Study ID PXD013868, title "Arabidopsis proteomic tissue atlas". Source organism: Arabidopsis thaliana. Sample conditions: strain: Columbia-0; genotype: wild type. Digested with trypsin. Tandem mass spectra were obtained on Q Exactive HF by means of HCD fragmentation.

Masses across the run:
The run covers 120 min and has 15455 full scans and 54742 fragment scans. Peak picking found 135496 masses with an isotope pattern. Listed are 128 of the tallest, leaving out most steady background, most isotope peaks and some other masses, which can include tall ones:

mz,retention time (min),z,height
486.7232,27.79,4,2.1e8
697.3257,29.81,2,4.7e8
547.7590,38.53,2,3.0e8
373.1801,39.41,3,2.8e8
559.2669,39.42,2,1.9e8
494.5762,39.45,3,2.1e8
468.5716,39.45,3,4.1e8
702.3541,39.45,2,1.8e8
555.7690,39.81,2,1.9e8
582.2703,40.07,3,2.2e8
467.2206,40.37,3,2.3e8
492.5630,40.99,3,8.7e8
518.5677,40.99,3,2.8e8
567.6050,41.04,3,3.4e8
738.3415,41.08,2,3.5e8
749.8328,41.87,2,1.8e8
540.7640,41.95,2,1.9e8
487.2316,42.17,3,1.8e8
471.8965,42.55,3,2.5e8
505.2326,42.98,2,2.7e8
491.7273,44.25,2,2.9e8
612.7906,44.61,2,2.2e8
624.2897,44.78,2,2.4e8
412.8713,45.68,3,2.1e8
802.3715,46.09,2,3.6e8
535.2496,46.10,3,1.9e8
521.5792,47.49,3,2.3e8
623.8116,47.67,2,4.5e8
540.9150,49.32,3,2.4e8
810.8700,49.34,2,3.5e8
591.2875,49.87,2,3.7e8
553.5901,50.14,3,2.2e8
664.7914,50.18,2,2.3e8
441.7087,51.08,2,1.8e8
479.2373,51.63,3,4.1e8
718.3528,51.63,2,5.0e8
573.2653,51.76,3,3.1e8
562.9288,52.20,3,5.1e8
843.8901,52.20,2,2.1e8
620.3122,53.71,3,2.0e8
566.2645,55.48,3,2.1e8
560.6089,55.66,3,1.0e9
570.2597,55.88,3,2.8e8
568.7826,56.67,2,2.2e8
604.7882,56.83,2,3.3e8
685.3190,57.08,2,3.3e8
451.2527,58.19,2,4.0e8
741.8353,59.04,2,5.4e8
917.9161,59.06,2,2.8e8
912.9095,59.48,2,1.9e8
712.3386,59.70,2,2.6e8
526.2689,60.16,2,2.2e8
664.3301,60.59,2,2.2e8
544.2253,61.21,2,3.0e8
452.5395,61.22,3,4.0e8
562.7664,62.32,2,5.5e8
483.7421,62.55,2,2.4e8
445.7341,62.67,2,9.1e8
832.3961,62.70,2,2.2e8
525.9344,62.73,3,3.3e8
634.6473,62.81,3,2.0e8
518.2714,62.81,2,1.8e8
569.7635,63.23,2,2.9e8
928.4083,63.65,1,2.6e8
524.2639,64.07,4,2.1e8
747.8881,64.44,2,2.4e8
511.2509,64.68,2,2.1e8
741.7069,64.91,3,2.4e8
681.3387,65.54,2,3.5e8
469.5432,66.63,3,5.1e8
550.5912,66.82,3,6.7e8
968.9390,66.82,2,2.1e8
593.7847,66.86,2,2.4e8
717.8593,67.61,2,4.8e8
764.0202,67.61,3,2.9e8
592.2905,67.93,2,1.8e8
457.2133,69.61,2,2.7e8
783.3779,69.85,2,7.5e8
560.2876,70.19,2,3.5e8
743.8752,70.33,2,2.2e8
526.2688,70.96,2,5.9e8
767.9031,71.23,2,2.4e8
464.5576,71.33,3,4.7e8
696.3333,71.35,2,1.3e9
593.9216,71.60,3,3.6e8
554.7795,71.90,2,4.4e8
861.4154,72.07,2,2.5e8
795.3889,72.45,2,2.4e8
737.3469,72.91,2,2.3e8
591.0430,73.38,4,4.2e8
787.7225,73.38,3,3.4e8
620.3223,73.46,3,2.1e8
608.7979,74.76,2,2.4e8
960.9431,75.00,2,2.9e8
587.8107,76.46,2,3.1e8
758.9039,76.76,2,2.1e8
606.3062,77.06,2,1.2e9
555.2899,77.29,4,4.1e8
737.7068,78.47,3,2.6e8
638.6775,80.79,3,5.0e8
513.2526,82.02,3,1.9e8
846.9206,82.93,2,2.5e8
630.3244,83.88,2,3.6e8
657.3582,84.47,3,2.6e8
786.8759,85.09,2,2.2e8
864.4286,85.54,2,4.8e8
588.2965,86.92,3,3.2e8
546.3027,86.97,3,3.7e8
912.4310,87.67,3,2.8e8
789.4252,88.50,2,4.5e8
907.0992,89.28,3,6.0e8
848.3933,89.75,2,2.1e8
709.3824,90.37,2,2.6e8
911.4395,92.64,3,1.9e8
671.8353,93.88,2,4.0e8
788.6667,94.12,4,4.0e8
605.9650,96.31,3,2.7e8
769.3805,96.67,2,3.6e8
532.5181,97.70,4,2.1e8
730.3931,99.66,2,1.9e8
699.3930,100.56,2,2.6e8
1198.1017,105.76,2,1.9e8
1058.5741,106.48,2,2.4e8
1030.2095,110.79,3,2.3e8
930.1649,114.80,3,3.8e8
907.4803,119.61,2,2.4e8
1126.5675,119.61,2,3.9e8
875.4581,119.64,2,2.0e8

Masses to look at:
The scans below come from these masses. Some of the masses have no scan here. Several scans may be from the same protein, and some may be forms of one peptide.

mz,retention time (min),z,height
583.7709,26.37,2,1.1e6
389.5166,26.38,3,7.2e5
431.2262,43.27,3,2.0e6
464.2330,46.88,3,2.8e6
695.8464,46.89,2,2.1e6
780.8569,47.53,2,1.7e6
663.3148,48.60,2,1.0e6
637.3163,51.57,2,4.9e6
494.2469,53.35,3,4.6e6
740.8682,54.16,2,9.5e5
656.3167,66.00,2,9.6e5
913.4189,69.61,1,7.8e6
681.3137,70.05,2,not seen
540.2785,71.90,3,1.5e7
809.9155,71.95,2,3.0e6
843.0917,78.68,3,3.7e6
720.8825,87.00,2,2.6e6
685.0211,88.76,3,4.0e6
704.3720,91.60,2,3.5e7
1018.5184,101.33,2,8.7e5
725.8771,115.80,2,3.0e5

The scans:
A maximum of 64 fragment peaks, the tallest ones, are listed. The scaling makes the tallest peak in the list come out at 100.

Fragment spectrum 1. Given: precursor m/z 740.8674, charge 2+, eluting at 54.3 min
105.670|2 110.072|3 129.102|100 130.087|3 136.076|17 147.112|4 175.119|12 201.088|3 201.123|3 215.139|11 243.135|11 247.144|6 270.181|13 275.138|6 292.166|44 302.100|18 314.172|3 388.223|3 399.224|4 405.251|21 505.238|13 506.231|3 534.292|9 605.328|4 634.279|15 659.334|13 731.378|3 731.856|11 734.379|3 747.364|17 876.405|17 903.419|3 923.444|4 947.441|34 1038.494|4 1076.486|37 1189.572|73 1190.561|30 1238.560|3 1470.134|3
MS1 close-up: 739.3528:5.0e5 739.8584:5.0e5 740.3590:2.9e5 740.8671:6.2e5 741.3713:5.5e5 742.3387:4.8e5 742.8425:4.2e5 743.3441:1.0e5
Match: YKLEAEIEGSGER
Confidence: almost certain, 99%
Competing matches: nothing close
Protein: BAG family molecular chaperone regulator 7 (BAG7, Q9LVA0)
Peak identities:
* 1189.572 = y(11)
* 292.166 = b(2)
* 1076.486 = y(10)
* 947.441 = y(9)
* 405.251 = b(3)
* 747.364 = y(7)
* 136.076 = Y immonium
* 876.405 = y(8)
* 634.279 = y(6)
* 659.334 = y(12)^2
* 505.238 = y(5)
* 175.119 = y(1)
* 215.139 = int LE-CO
* 731.856 = p-H2O^2
* 243.135 = int LE
* 534.292 = b(4)
* 275.138 = b(2)-NH3
* 605.328 = b(5)
* 734.379 = b(6)
* 201.088 = int EA
* 388.223 = b(3)-NH3
* 314.172 = int LEA

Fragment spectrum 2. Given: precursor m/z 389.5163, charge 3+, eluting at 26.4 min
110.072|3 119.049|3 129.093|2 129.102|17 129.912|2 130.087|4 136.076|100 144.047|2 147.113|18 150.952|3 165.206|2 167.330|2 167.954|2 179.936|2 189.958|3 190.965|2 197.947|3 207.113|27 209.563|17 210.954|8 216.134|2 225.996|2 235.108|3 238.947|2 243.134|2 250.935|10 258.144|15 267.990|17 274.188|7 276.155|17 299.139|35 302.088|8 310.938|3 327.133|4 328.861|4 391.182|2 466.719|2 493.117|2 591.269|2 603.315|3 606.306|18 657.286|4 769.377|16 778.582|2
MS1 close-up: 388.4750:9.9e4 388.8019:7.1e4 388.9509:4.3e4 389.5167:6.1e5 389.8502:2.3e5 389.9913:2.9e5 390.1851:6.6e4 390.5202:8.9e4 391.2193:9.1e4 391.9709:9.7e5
Match: AYYYSKDEK
Confidence: almost certain, 99%
Competing matches: nothing close
Protein: Probable inactive receptor kinase At4g23740 (At4g23740, Q9SUQ3) (or a close relative)
Peak identities:
* 136.076 = Y immonium
* 299.139 = int YY-CO
* 207.113 = a(2)
* 147.113 = y(1)
* 606.306 = y(5)
* 129.102 = y(1)-H2O
* 276.155 = y(2)
* 769.377 = y(6)
* 258.144 = y(2)-H2O
* 130.087 = y(1)-NH3
* 327.133 = int YY
* 235.108 = b(2)
* 391.182 = y(3)
* 466.719 = y(7)^2
* 216.134 = int SK

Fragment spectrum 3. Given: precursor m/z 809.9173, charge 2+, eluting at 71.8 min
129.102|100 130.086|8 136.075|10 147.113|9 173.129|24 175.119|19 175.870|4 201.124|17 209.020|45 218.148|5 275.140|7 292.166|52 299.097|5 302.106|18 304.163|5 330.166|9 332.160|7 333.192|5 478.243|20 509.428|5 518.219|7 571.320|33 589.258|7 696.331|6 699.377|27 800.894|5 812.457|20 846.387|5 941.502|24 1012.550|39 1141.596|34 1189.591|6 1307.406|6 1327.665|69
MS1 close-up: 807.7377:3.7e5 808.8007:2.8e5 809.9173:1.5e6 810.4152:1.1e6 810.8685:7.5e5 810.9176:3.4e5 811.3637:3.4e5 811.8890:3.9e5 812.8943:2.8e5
Match: YKWEAEIQGPLER
Confidence: almost certain, 99%
Competing matches: nothing close
Protein: BAG family molecular chaperone regulator 7 (BAG7, Q9LVA0)
Peak identities:
* 1327.665 = y(11)
* 292.166 = b(2)
* 1012.550 = y(9)
* 1141.596 = y(10)
* 571.320 = y(5)
* 699.377 = y(6)
* 941.502 = y(8)
* 478.243 = b(3)
* 812.457 = y(7)
* 175.119 = y(1)
* 136.075 = Y immonium
* 275.140 = b(2)-NH3
* 800.894 = p-H2O^2
* 304.163 = y(2)

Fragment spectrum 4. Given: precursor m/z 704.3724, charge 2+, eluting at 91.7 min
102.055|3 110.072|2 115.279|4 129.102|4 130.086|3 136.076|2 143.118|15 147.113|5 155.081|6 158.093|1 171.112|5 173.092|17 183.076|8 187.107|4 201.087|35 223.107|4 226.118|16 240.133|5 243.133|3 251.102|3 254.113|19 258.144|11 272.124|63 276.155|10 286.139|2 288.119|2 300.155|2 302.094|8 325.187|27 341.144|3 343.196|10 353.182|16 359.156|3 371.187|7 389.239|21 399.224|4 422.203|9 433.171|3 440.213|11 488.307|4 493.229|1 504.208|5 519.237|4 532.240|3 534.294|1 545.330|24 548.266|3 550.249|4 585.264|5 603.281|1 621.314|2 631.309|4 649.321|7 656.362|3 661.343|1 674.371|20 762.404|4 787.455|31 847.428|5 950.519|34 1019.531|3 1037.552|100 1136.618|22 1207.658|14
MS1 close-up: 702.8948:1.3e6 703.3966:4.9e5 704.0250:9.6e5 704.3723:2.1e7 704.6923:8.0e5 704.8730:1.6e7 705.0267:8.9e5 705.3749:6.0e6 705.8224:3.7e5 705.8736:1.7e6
Match: EAAVSYLEGVIEK
Confidence: almost certain, 99%
Competing matches: nothing close
Protein: 26S proteasome non-ATPase regulatory subunit 13 homolog B (RPN9B, Q8GYA6)
Peak identities:
* 1037.552 = y(9)
* 272.124 = b(3)
* 201.087 = b(2)
* 950.519 = y(8)
* 787.455 = y(7)
* 545.330 = y(5)
* 1136.618 = y(10)
* 389.239 = y(3)
* 674.371 = y(6)
* 254.113 = b(3)-H2O
* 173.092 = a(2)
* 353.182 = b(4)-H2O
* 143.118 = int AV-CO
* 1207.658 = y(11)
* 258.144 = y(2)-H2O
* 440.213 = b(5)-H2O
* 276.155 = y(2)
* 183.076 = b(2)-H2O
* 171.112 = int AV
* 147.113 = y(1)
* 223.107 = int SY-CO
* 399.224 = int LEGV
* 129.102 = y(1)-H2O
* 488.307 = y(4)
* 187.107 = int VS
* 251.102 = int SY
* 102.055 = a(1)
* 243.133 = int LE
* 1019.531 = y(9)-H2O
* 130.086 = y(1)-NH3
* 656.362 = y(6)-H2O
* 286.139 = int EGV
* 300.155 = int LEG
* 136.076 = Y immonium
* 493.229 = int SYLE
* 603.281 = b(6)-H2O

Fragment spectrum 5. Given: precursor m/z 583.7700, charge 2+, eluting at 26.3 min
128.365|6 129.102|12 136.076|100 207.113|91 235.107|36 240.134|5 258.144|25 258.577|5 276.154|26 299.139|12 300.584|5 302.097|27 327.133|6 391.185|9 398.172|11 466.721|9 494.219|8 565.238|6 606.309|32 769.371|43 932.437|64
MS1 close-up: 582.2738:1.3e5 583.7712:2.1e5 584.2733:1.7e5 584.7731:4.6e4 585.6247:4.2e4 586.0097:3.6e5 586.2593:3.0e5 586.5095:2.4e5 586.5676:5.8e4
The same neutral mass as scan 2, in a different charge state and at about the same time. The peaks in common include that scan's b(2), y(2), y(3), y(5), y(6) and y(7)^2.
Match: AYYYSKDEK
Confidence: almost certain, 99%
Competing matches: nothing close
Protein: Probable inactive receptor kinase At4g23740 (At4g23740, Q9SUQ3) (or a close relative)
Peak identities:
* 136.076 = Y immonium
* 207.113 = a(2)
* 932.437 = y(7)
* 769.371 = y(6)
* 235.107 = b(2)
* 606.309 = y(5)
* 276.154 = y(2)
* 258.144 = y(2)-H2O
* 129.102 = y(1)-H2O
* 299.139 = int YY-CO
* 398.172 = b(3)
* 466.721 = y(7)^2
* 391.185 = y(3)
* 327.133 = int YY

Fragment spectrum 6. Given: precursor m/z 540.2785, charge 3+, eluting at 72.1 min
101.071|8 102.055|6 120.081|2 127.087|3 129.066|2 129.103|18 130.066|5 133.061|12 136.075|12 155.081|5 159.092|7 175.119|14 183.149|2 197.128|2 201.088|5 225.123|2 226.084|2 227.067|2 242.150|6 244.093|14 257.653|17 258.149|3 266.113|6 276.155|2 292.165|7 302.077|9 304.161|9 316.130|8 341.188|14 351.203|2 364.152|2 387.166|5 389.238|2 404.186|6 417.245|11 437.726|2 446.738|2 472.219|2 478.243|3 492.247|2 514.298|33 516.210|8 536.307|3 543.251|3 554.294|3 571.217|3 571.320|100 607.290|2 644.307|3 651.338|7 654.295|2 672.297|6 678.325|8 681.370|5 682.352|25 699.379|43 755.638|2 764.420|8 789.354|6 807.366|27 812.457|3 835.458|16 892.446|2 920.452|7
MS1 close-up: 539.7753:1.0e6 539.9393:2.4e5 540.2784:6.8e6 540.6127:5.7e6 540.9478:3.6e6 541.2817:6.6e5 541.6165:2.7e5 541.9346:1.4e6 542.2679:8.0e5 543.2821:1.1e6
Same neutral mass as scan 3, at another charge and at about the same time. The peaks in common include that scan's b(2), b(3), y(1), y(2), y(5), y(6) and y(7).
Match: YKWEAEIQGPLER
Confidence: almost certain, 99%
Competing matches: nothing close
Protein: BAG family molecular chaperone regulator 7 (BAG7, Q9LVA0)
Peak identities:
* 571.320 = y(5)
* 699.379 = y(6)
* 514.298 = y(4)
* 807.366 = b(6)
* 682.352 = y(6)-NH3
* 257.653 = y(4)^2
* 341.188 = y(6)-H2O^2
* 175.119 = y(1)
* 136.075 = Y immonium
* 417.245 = y(3)
* 304.161 = y(2)
* 316.130 = int WE
* 516.210 = int WEAE
* 101.071 = Q immonium
* 678.325 = b(5)
* 292.165 = b(2)
* 920.452 = b(7)
* 159.092 = W immonium
* 102.055 = E immonium
* 789.354 = b(6)-H2O
* 404.186 = b(6)^2
* 242.150 = int IQ
* 387.166 = int WEA
* 201.088 = int EA
* 155.081 = int GP
* 681.370 = y(6)-H2O
* 812.457 = y(7)
* 478.243 = b(3)
* 554.294 = y(5)-NH3
* 127.087 = int GP-CO
* 607.290 = b(4)

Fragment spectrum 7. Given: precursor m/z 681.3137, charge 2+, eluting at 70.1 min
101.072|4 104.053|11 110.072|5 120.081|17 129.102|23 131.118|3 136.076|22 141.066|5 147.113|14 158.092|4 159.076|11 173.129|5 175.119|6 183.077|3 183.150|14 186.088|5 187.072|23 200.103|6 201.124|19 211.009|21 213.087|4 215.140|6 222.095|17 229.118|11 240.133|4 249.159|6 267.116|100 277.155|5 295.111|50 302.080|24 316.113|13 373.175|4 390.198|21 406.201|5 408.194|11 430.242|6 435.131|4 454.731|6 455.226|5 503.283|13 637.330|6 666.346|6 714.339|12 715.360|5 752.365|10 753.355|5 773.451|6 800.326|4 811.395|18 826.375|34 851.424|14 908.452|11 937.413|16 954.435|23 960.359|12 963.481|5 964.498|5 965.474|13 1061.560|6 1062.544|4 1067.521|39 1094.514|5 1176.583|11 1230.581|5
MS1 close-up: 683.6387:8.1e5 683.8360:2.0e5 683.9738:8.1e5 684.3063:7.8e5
Match: MYLQC[Carbamidomethyl]YINEK
Confidence: almost certain, 99%
Competing matches: nothing close
Protein: H/ACA ribonucleoprotein complex subunit 3-like protein (At2g20490, Q93XX8)
Peak identities:
* 267.116 = a(2)
* 295.111 = b(2)
* 1067.521 = y(8)
* 826.375 = y(6)
* 129.102 = y(1)-H2O
* 954.435 = y(7)
* 136.076 = Y immonium
* 390.198 = y(3)
* 937.413 = y(7)-NH3
* 147.113 = y(1)
* 503.283 = y(4)
* 104.053 = M immonium
* 408.194 = b(3)
* 249.159 = int YL-CO
* 666.346 = y(5)
* 277.155 = int YL
* 1230.581 = y(9)
* 373.175 = y(3)-NH3
* 101.072 = Q immonium
Probably co-isolated: GEEVISMTVEGPPPPEESR/3 at m/z 680.66, with y(1) 175.119, b(2) 187.072, b(3) 316.113, y(6) 714.339, y(7) 811.395, y(8) 908.452, y(9) 965.474, y(10) 1094.514

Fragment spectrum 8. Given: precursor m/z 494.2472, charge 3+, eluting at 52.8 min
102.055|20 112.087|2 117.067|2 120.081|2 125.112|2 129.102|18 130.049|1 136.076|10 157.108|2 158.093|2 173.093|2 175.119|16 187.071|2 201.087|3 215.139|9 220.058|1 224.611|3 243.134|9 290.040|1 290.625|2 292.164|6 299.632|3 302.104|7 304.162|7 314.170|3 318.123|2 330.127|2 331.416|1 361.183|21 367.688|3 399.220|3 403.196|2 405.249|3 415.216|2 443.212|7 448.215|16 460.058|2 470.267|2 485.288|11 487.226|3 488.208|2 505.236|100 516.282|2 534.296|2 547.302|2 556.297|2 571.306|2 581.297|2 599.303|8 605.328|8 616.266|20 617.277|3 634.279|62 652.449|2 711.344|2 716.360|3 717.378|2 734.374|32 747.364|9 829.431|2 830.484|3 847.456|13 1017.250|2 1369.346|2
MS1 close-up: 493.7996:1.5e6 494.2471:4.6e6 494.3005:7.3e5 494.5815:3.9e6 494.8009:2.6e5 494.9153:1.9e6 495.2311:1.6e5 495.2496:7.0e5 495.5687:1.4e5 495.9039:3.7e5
Same neutral mass as scan 1, at another charge. Recurring here: scan 1's b(3), b(4), b(5), b(6), y(1), y(5), y(6) and y(7).
Match: YKLEAEIEGSGER
Confidence: highly likely, 95%
Competing matches: nothing close
Protein: BAG family molecular chaperone regulator 7 (BAG7, Q9LVA0)
Peak identities:
* 505.236 = y(5)
* 634.279 = y(6)
* 734.374 = b(6)
* 361.183 = y(3)
* 616.266 = y(6)-H2O
* 102.055 = E immonium
* 175.119 = y(1)
* 448.215 = y(4)
* 847.456 = b(7)
* 136.076 = Y immonium
* 243.134 = int LE
* 215.139 = int LE-CO
* 747.364 = y(7)
* 605.328 = b(5)
* 304.162 = y(2)
* 443.212 = int LEAE
* 292.164 = b(2)
* 314.170 = int LEA
* 405.249 = b(3)
* 224.611 = y(4)^2
* 201.087 = int EA
* 716.360 = b(6)-H2O
* 487.226 = y(5)-H2O
* 367.688 = b(6)^2
* 112.087 = R-NH3 immonium
* 488.208 = y(5)-NH3
* 516.282 = b(4)-H2O
* 187.071 = int EG
* 157.108 = y(1)-H2O
* 534.296 = b(4)
* 158.093 = y(1)-NH3
* 173.093 = int EA-CO

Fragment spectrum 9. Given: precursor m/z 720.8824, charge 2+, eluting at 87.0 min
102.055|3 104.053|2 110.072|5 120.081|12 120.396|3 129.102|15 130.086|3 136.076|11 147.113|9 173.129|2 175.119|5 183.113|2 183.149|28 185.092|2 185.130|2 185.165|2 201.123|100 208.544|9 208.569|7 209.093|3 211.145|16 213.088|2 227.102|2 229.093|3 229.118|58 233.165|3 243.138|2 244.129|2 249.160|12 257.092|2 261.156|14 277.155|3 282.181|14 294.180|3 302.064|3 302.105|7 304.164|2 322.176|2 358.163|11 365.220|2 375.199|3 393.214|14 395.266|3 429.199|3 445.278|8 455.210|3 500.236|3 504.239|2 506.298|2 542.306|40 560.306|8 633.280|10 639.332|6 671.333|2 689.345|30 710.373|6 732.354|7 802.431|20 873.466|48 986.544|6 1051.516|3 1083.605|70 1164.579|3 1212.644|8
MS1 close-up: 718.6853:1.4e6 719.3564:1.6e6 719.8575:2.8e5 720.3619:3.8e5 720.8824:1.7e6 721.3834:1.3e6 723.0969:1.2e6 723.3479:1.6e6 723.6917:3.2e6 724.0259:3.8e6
Match: DIEPIAIEDAINK
Confidence: almost certain, 99%
Competing matches: nothing close
Protein: tRNA pseudouridine synthase (At5g35400, F4JZU2)
Peak identities:
* 201.123 = a(2)
* 1083.605 = y(10)
* 229.118 = b(2)
* 873.466 = y(8)
* 542.306 = y(10)^2
* 689.345 = y(6)
* 183.149 = int PI-CO
* 802.431 = y(7)
* 211.145 = int PI
* 129.102 = y(1)-H2O
* 282.181 = int PIA
* 261.156 = y(2)
* 358.163 = b(3)
* 147.113 = y(1)
* 1212.644 = y(11)
* 445.278 = y(4)
* 560.306 = y(5)
* 986.544 = y(9)
* 639.332 = b(6)
* 130.086 = y(1)-NH3
* 209.093 = int EP-H2O
* 395.266 = int PIAI
* 455.210 = b(4)
* 429.199 = int AIED
* 102.055 = E immonium
* 227.102 = int EP
* 244.129 = y(2)-NH3
* 185.130 = int IA
* 671.333 = y(6)-H2O

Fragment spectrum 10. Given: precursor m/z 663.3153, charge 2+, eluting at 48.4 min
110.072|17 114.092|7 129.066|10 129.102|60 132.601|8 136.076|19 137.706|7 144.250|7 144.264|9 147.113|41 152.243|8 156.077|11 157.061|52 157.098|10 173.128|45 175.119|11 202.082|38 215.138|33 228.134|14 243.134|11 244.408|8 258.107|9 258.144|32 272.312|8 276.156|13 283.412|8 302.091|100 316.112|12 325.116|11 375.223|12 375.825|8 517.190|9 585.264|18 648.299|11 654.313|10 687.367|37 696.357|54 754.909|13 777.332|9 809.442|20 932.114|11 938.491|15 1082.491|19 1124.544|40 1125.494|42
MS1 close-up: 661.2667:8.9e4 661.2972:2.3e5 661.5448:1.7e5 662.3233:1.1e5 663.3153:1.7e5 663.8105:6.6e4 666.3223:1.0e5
Match: no reliable match

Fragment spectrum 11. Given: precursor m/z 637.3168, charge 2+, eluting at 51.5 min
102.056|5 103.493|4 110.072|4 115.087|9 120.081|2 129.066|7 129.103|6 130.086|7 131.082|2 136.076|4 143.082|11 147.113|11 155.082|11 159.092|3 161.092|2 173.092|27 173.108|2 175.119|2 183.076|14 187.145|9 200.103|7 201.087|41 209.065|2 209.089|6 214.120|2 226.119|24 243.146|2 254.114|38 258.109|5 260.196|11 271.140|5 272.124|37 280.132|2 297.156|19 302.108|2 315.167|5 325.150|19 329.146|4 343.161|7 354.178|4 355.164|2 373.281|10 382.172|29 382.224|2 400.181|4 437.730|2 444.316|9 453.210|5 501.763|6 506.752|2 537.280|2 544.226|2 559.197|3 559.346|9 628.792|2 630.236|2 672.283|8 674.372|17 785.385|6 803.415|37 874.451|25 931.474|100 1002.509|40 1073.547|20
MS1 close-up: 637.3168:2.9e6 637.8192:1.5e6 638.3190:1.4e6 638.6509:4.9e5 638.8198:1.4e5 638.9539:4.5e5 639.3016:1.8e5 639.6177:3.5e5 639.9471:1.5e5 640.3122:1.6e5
Match: EAAAGAEDDALLK
Confidence: almost certain, 99%
Competing matches: nothing close
Protein: tRNA pseudouridine synthase (At5g35400, F4JZU2)
Peak identities:
* 931.474 = y(9)
* 201.087 = b(2)
* 1002.509 = y(10)
* 254.114 = b(3)-H2O
* 803.415 = y(7)
* 272.124 = b(3)
* 382.172 = b(5)-H2O
* 173.092 = a(2)
* 874.451 = y(8)
* 1073.547 = y(11)
* 325.150 = b(4)-H2O
* 674.372 = y(6)
* 183.076 = b(2)-H2O
* 143.082 = int AA
* 260.196 = y(2)
* 147.113 = y(1)
* 373.281 = y(3)
* 559.346 = y(5)
* 115.087 = int AA-CO
* 444.316 = y(4)
* 200.103 = int AAG
* 343.161 = b(4)
* 129.066 = int AG
* 130.086 = y(1)-NH3
* 501.763 = y(10)^2
* 129.103 = y(1)-H2O
* 102.056 = a(1)
* 453.210 = b(6)-H2O
* 271.140 = int AAAG
* 315.167 = a(4)
* 258.109 = int GAE
* 400.181 = b(5)
* 329.146 = int AGAE
* 437.730 = y(8)^2
* 537.280 = y(11)^2
* 214.120 = int AAA

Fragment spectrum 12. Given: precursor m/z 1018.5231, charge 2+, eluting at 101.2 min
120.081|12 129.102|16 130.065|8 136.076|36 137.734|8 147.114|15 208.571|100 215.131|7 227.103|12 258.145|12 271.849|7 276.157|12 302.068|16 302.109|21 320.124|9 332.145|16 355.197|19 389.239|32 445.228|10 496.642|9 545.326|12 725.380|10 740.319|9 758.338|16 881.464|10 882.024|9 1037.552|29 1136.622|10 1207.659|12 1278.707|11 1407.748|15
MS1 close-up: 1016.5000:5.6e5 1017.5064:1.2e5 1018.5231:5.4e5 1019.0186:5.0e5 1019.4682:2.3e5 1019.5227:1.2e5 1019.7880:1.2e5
Compared with scan 4, this peptide measures about 628.30 Da heavier. Shared peaks include that scan's y(1), y(2), y(3), y(5), y(9), y(10) and y(11).
Match: [Gln->pyro-Glu]-QYPEKEAAVSYLEGVIEK
Confidence: highly likely, 90%
Competing matches: nothing close
Protein: 26S proteasome non-ATPase regulatory subunit 13 homolog B (RPN9B, Q8GYA6)
Peak identities:
* 136.076 = Y immonium
* 389.239 = y(3)
* 1037.552 = y(9)
* 355.197 = int PEK
* 129.102 = y(1)-H2O
* 758.338 = b(6)
* 147.114 = y(1)
* 1407.748 = y(13)
* 545.326 = y(5)
* 276.157 = y(2)
* 258.145 = y(2)-H2O
* 227.103 = int PE
* 1207.659 = y(11)
* 1278.707 = y(12)
* 881.464 = y(16)^2
* 1136.622 = y(10)
* 740.319 = b(6)-H2O

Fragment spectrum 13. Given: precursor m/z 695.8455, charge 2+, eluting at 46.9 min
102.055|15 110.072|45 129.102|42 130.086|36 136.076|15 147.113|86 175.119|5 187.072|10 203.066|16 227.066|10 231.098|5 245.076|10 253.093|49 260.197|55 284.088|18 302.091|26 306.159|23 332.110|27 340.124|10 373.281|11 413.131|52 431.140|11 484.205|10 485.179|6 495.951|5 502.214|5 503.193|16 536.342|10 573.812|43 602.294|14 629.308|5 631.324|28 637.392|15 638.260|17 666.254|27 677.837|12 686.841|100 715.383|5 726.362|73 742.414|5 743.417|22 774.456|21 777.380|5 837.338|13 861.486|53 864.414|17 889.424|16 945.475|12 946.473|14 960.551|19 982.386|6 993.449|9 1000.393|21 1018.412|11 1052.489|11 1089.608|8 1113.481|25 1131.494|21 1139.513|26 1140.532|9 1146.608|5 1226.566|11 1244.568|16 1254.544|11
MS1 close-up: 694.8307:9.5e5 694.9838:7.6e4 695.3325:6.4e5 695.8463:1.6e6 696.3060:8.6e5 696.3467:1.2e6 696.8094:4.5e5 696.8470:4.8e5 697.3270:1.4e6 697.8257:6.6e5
Match: EN[Deamidated]GEVSHTYIIK
Confidence: almost certain, 99%
Competing matches: nothing close
Protein: BAG family molecular chaperone regulator 7 (BAG7, Q9LVA0)
Peak identities:
* 686.841 = p-H2O^2
* 147.113 = y(1)
* 260.197 = y(2)
* 861.486 = y(7)
* 413.131 = b(4)-H2O
* 110.072 = H immonium
* 573.812 = y(10)^2
* 129.102 = y(1)-H2O
* 130.086 = y(1)-NH3
* 631.324 = y(11)^2
* 1113.481 = b(10)-H2O
* 774.456 = y(6)
* 1000.393 = b(9)-H2O
* 1131.494 = b(10)
* 960.551 = y(8)
* 284.088 = b(3)-H2O
* 1244.568 = b(11)
* 637.392 = y(5)
* 102.055 = a(1)
* 136.076 = Y immonium
* 837.338 = b(8)-H2O
* 431.140 = b(4)
* 1018.412 = b(9)
* 373.281 = y(3)
* 1226.566 = b(11)-H2O
* 245.076 = b(2)
* 536.342 = y(4)
* 187.072 = int GE
* 227.066 = b(2)-H2O
* 1146.608 = y(10)

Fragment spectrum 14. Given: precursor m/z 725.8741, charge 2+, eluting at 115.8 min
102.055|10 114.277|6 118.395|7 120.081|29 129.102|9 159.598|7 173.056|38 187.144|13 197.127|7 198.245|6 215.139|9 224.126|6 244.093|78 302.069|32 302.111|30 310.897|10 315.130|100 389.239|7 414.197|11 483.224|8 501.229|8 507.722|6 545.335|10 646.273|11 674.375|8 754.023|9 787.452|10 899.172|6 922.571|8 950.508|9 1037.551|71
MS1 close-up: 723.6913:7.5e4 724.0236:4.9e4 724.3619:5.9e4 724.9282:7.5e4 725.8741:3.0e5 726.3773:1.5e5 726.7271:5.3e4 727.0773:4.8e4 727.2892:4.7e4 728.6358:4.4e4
Against scan 4, this peptide measures about 43.00 Da heavier. Shared peaks include scan 4's y(3), y(5), y(6), y(7), y(8) and y(9). Shifted by that mass: scan 4's b(2) to 244.093, b(3) to 315.130.
Match: [Carbamyl]-EAAVSYLEGVIEK
Confidence: highly likely, 90%
Competing matches: nothing close
Protein: 26S proteasome non-ATPase regulatory subunit 13 homolog B (RPN9B, Q8GYA6)
Peak identities:
* 315.130 = b(3)
* 244.093 = b(2)
* 1037.551 = y(9)
* 173.056 = b(1)
* 414.197 = b(4)
* 545.335 = y(5)
* 787.452 = y(7)
* 102.055 = E immonium
* 129.102 = y(1)-H2O
* 950.508 = y(8)
* 501.229 = b(5)
* 674.375 = y(6)
* 483.224 = b(5)-H2O
* 389.239 = y(3)

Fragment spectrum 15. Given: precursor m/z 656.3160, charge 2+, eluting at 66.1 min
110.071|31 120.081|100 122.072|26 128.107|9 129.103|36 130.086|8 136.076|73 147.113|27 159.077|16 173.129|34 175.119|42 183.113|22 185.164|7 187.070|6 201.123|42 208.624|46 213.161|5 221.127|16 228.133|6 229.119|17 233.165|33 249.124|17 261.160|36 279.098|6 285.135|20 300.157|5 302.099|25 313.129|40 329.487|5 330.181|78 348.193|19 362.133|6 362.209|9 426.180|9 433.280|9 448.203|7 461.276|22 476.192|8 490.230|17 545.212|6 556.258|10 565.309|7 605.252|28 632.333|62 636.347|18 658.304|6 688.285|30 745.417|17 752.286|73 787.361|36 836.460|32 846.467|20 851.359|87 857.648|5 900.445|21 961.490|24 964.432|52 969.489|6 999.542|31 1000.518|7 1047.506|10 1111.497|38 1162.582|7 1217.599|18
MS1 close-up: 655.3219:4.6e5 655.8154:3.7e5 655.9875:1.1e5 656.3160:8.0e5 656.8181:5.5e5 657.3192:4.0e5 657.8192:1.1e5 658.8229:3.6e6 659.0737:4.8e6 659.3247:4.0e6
Match: VTFLVM[Oxidation]DEADR
Confidence: almost certain, 99%
Competing matches: nothing close
Protein: DEAD-box ATP-dependent RNA helicase 42 (RH42, Q8H0U8)
Peak identities:
* 120.081 = F immonium
* 851.359 = y(7)
* 330.181 = b(3)-H2O
* 752.286 = y(6)
* 964.432 = y(8)
* 201.123 = b(2)
* 175.119 = y(1)
* 1111.497 = y(9)
* 787.361 = y(7)-CH4SO
* 261.160 = int FL
* 173.129 = a(2)
* 233.165 = int FL-CO
* 688.285 = y(6)-CH4SO
* 605.252 = y(5)
* 461.276 = b(4)
* 183.113 = b(2)-H2O
* 900.445 = y(8)-CH4SO
* 348.193 = b(3)
* 490.230 = y(4)
* 249.124 = int TF
* 221.127 = int TF-CO
* 159.077 = int AD-CO
* 1047.506 = y(9)-CH4SO
* 556.258 = y(9)^2
* 433.280 = a(4)
* 426.180 = y(7)^2
* 362.209 = int TFL
* 185.164 = int LV-CO
* 187.070 = int AD
* 213.161 = int LV

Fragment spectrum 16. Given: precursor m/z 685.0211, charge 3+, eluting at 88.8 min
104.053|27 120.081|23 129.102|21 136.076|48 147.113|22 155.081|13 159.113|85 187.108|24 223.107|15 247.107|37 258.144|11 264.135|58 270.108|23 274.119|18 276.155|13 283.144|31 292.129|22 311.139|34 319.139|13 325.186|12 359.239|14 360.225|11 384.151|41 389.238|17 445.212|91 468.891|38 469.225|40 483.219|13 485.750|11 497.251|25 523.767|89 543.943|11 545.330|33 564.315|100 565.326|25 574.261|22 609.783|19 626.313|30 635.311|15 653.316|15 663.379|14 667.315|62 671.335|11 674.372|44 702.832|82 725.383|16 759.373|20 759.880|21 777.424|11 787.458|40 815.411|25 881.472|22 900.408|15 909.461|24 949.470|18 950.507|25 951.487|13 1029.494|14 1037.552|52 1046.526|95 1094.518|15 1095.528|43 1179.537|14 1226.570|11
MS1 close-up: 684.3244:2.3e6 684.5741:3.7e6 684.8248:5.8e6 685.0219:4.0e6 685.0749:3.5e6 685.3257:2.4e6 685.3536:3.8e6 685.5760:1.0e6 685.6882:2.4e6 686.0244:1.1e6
Compared with scan 12, this peptide measures about 17.01 Da heavier. Shared peaks include scan 12's y(1), y(2), y(3), y(5), y(9) and y(16)^2.
Match: QYPEKEAAVSYLEGVIEK
Confidence: almost certain, 99%
Competing matches: nothing close
Protein: 26S proteasome non-ATPase regulatory subunit 13 homolog B (RPN9B, Q8GYA6)
Peak identities:
* 264.135 = a(2)
* 1037.552 = y(9)
* 136.076 = Y immonium
* 674.372 = y(6)
* 787.458 = y(7)
* 545.330 = y(5)
* 626.313 = int PEKEAA
* 881.472 = y(16)^2
* 292.129 = b(2)
* 147.113 = y(1)
* 129.102 = y(1)-H2O
* 274.119 = b(2)-H2O
* 389.238 = y(3)
* 900.408 = b(8)-NH3
* 276.155 = y(2)
* 258.144 = y(2)-H2O

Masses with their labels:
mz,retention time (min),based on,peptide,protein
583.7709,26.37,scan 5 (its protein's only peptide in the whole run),AYYYSKDEK,At4g23740 (or a close relative) (rests on one peptide)
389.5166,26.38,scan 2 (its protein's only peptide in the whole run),AYYYSKDEK,At4g23740 (or a close relative) (rests on one peptide)
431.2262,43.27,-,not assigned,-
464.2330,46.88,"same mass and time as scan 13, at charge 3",EN[Deamidated]GEVSHTYIIK,BAG7
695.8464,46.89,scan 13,EN[Deamidated]GEVSHTYIIK,BAG7
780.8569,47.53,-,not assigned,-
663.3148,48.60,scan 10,not assigned,-
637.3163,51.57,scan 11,EAAAGAEDDALLK,tRNA pseudouridine synthase (F4JZU2)
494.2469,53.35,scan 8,YKLEAEIEGSGER,BAG7
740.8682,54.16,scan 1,YKLEAEIEGSGER,BAG7
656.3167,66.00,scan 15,VTFLVM[Oxidation]DEADR,RH42
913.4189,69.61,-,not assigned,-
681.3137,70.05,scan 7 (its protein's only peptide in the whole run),MYLQC[Carbamidomethyl]YINEK,At2g20490 (rests on one peptide)
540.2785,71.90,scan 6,YKWEAEIQGPLER,BAG7
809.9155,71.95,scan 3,YKWEAEIQGPLER,BAG7
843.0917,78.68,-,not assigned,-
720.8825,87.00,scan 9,DIEPIAIEDAINK,tRNA pseudouridine synthase (F4JZU2)
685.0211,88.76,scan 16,QYPEKEAAVSYLEGVIEK,RPN9B
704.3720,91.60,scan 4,EAAVSYLEGVIEK,RPN9B
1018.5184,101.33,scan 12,[Gln->pyro-Glu]-QYPEKEAAVSYLEGVIEK,RPN9B
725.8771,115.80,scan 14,[Carbamyl]-EAAVSYLEGVIEK,RPN9B

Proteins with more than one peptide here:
- Scans 1, 3, 6, 8 and 13: 3 peptides of BAG family molecular chaperone regulator 7 (BAG7, Q9LVA0). These scans cover residues 129-141, 143-155 and 216-227 of its 446 residues.
- Scans 4, 12, 14 and 16: 2 peptides of 26S proteasome non-ATPase regulatory subunit 13 homolog B (RPN9B, Q8GYA6). These scans cover residues 85-102 of its 386 residues.
- Scans 9 and 11: 2 peptides of tRNA pseudouridine synthase (At5g35400, F4JZU2). These scans cover residues 174-186 and 422-434 of its 471 residues.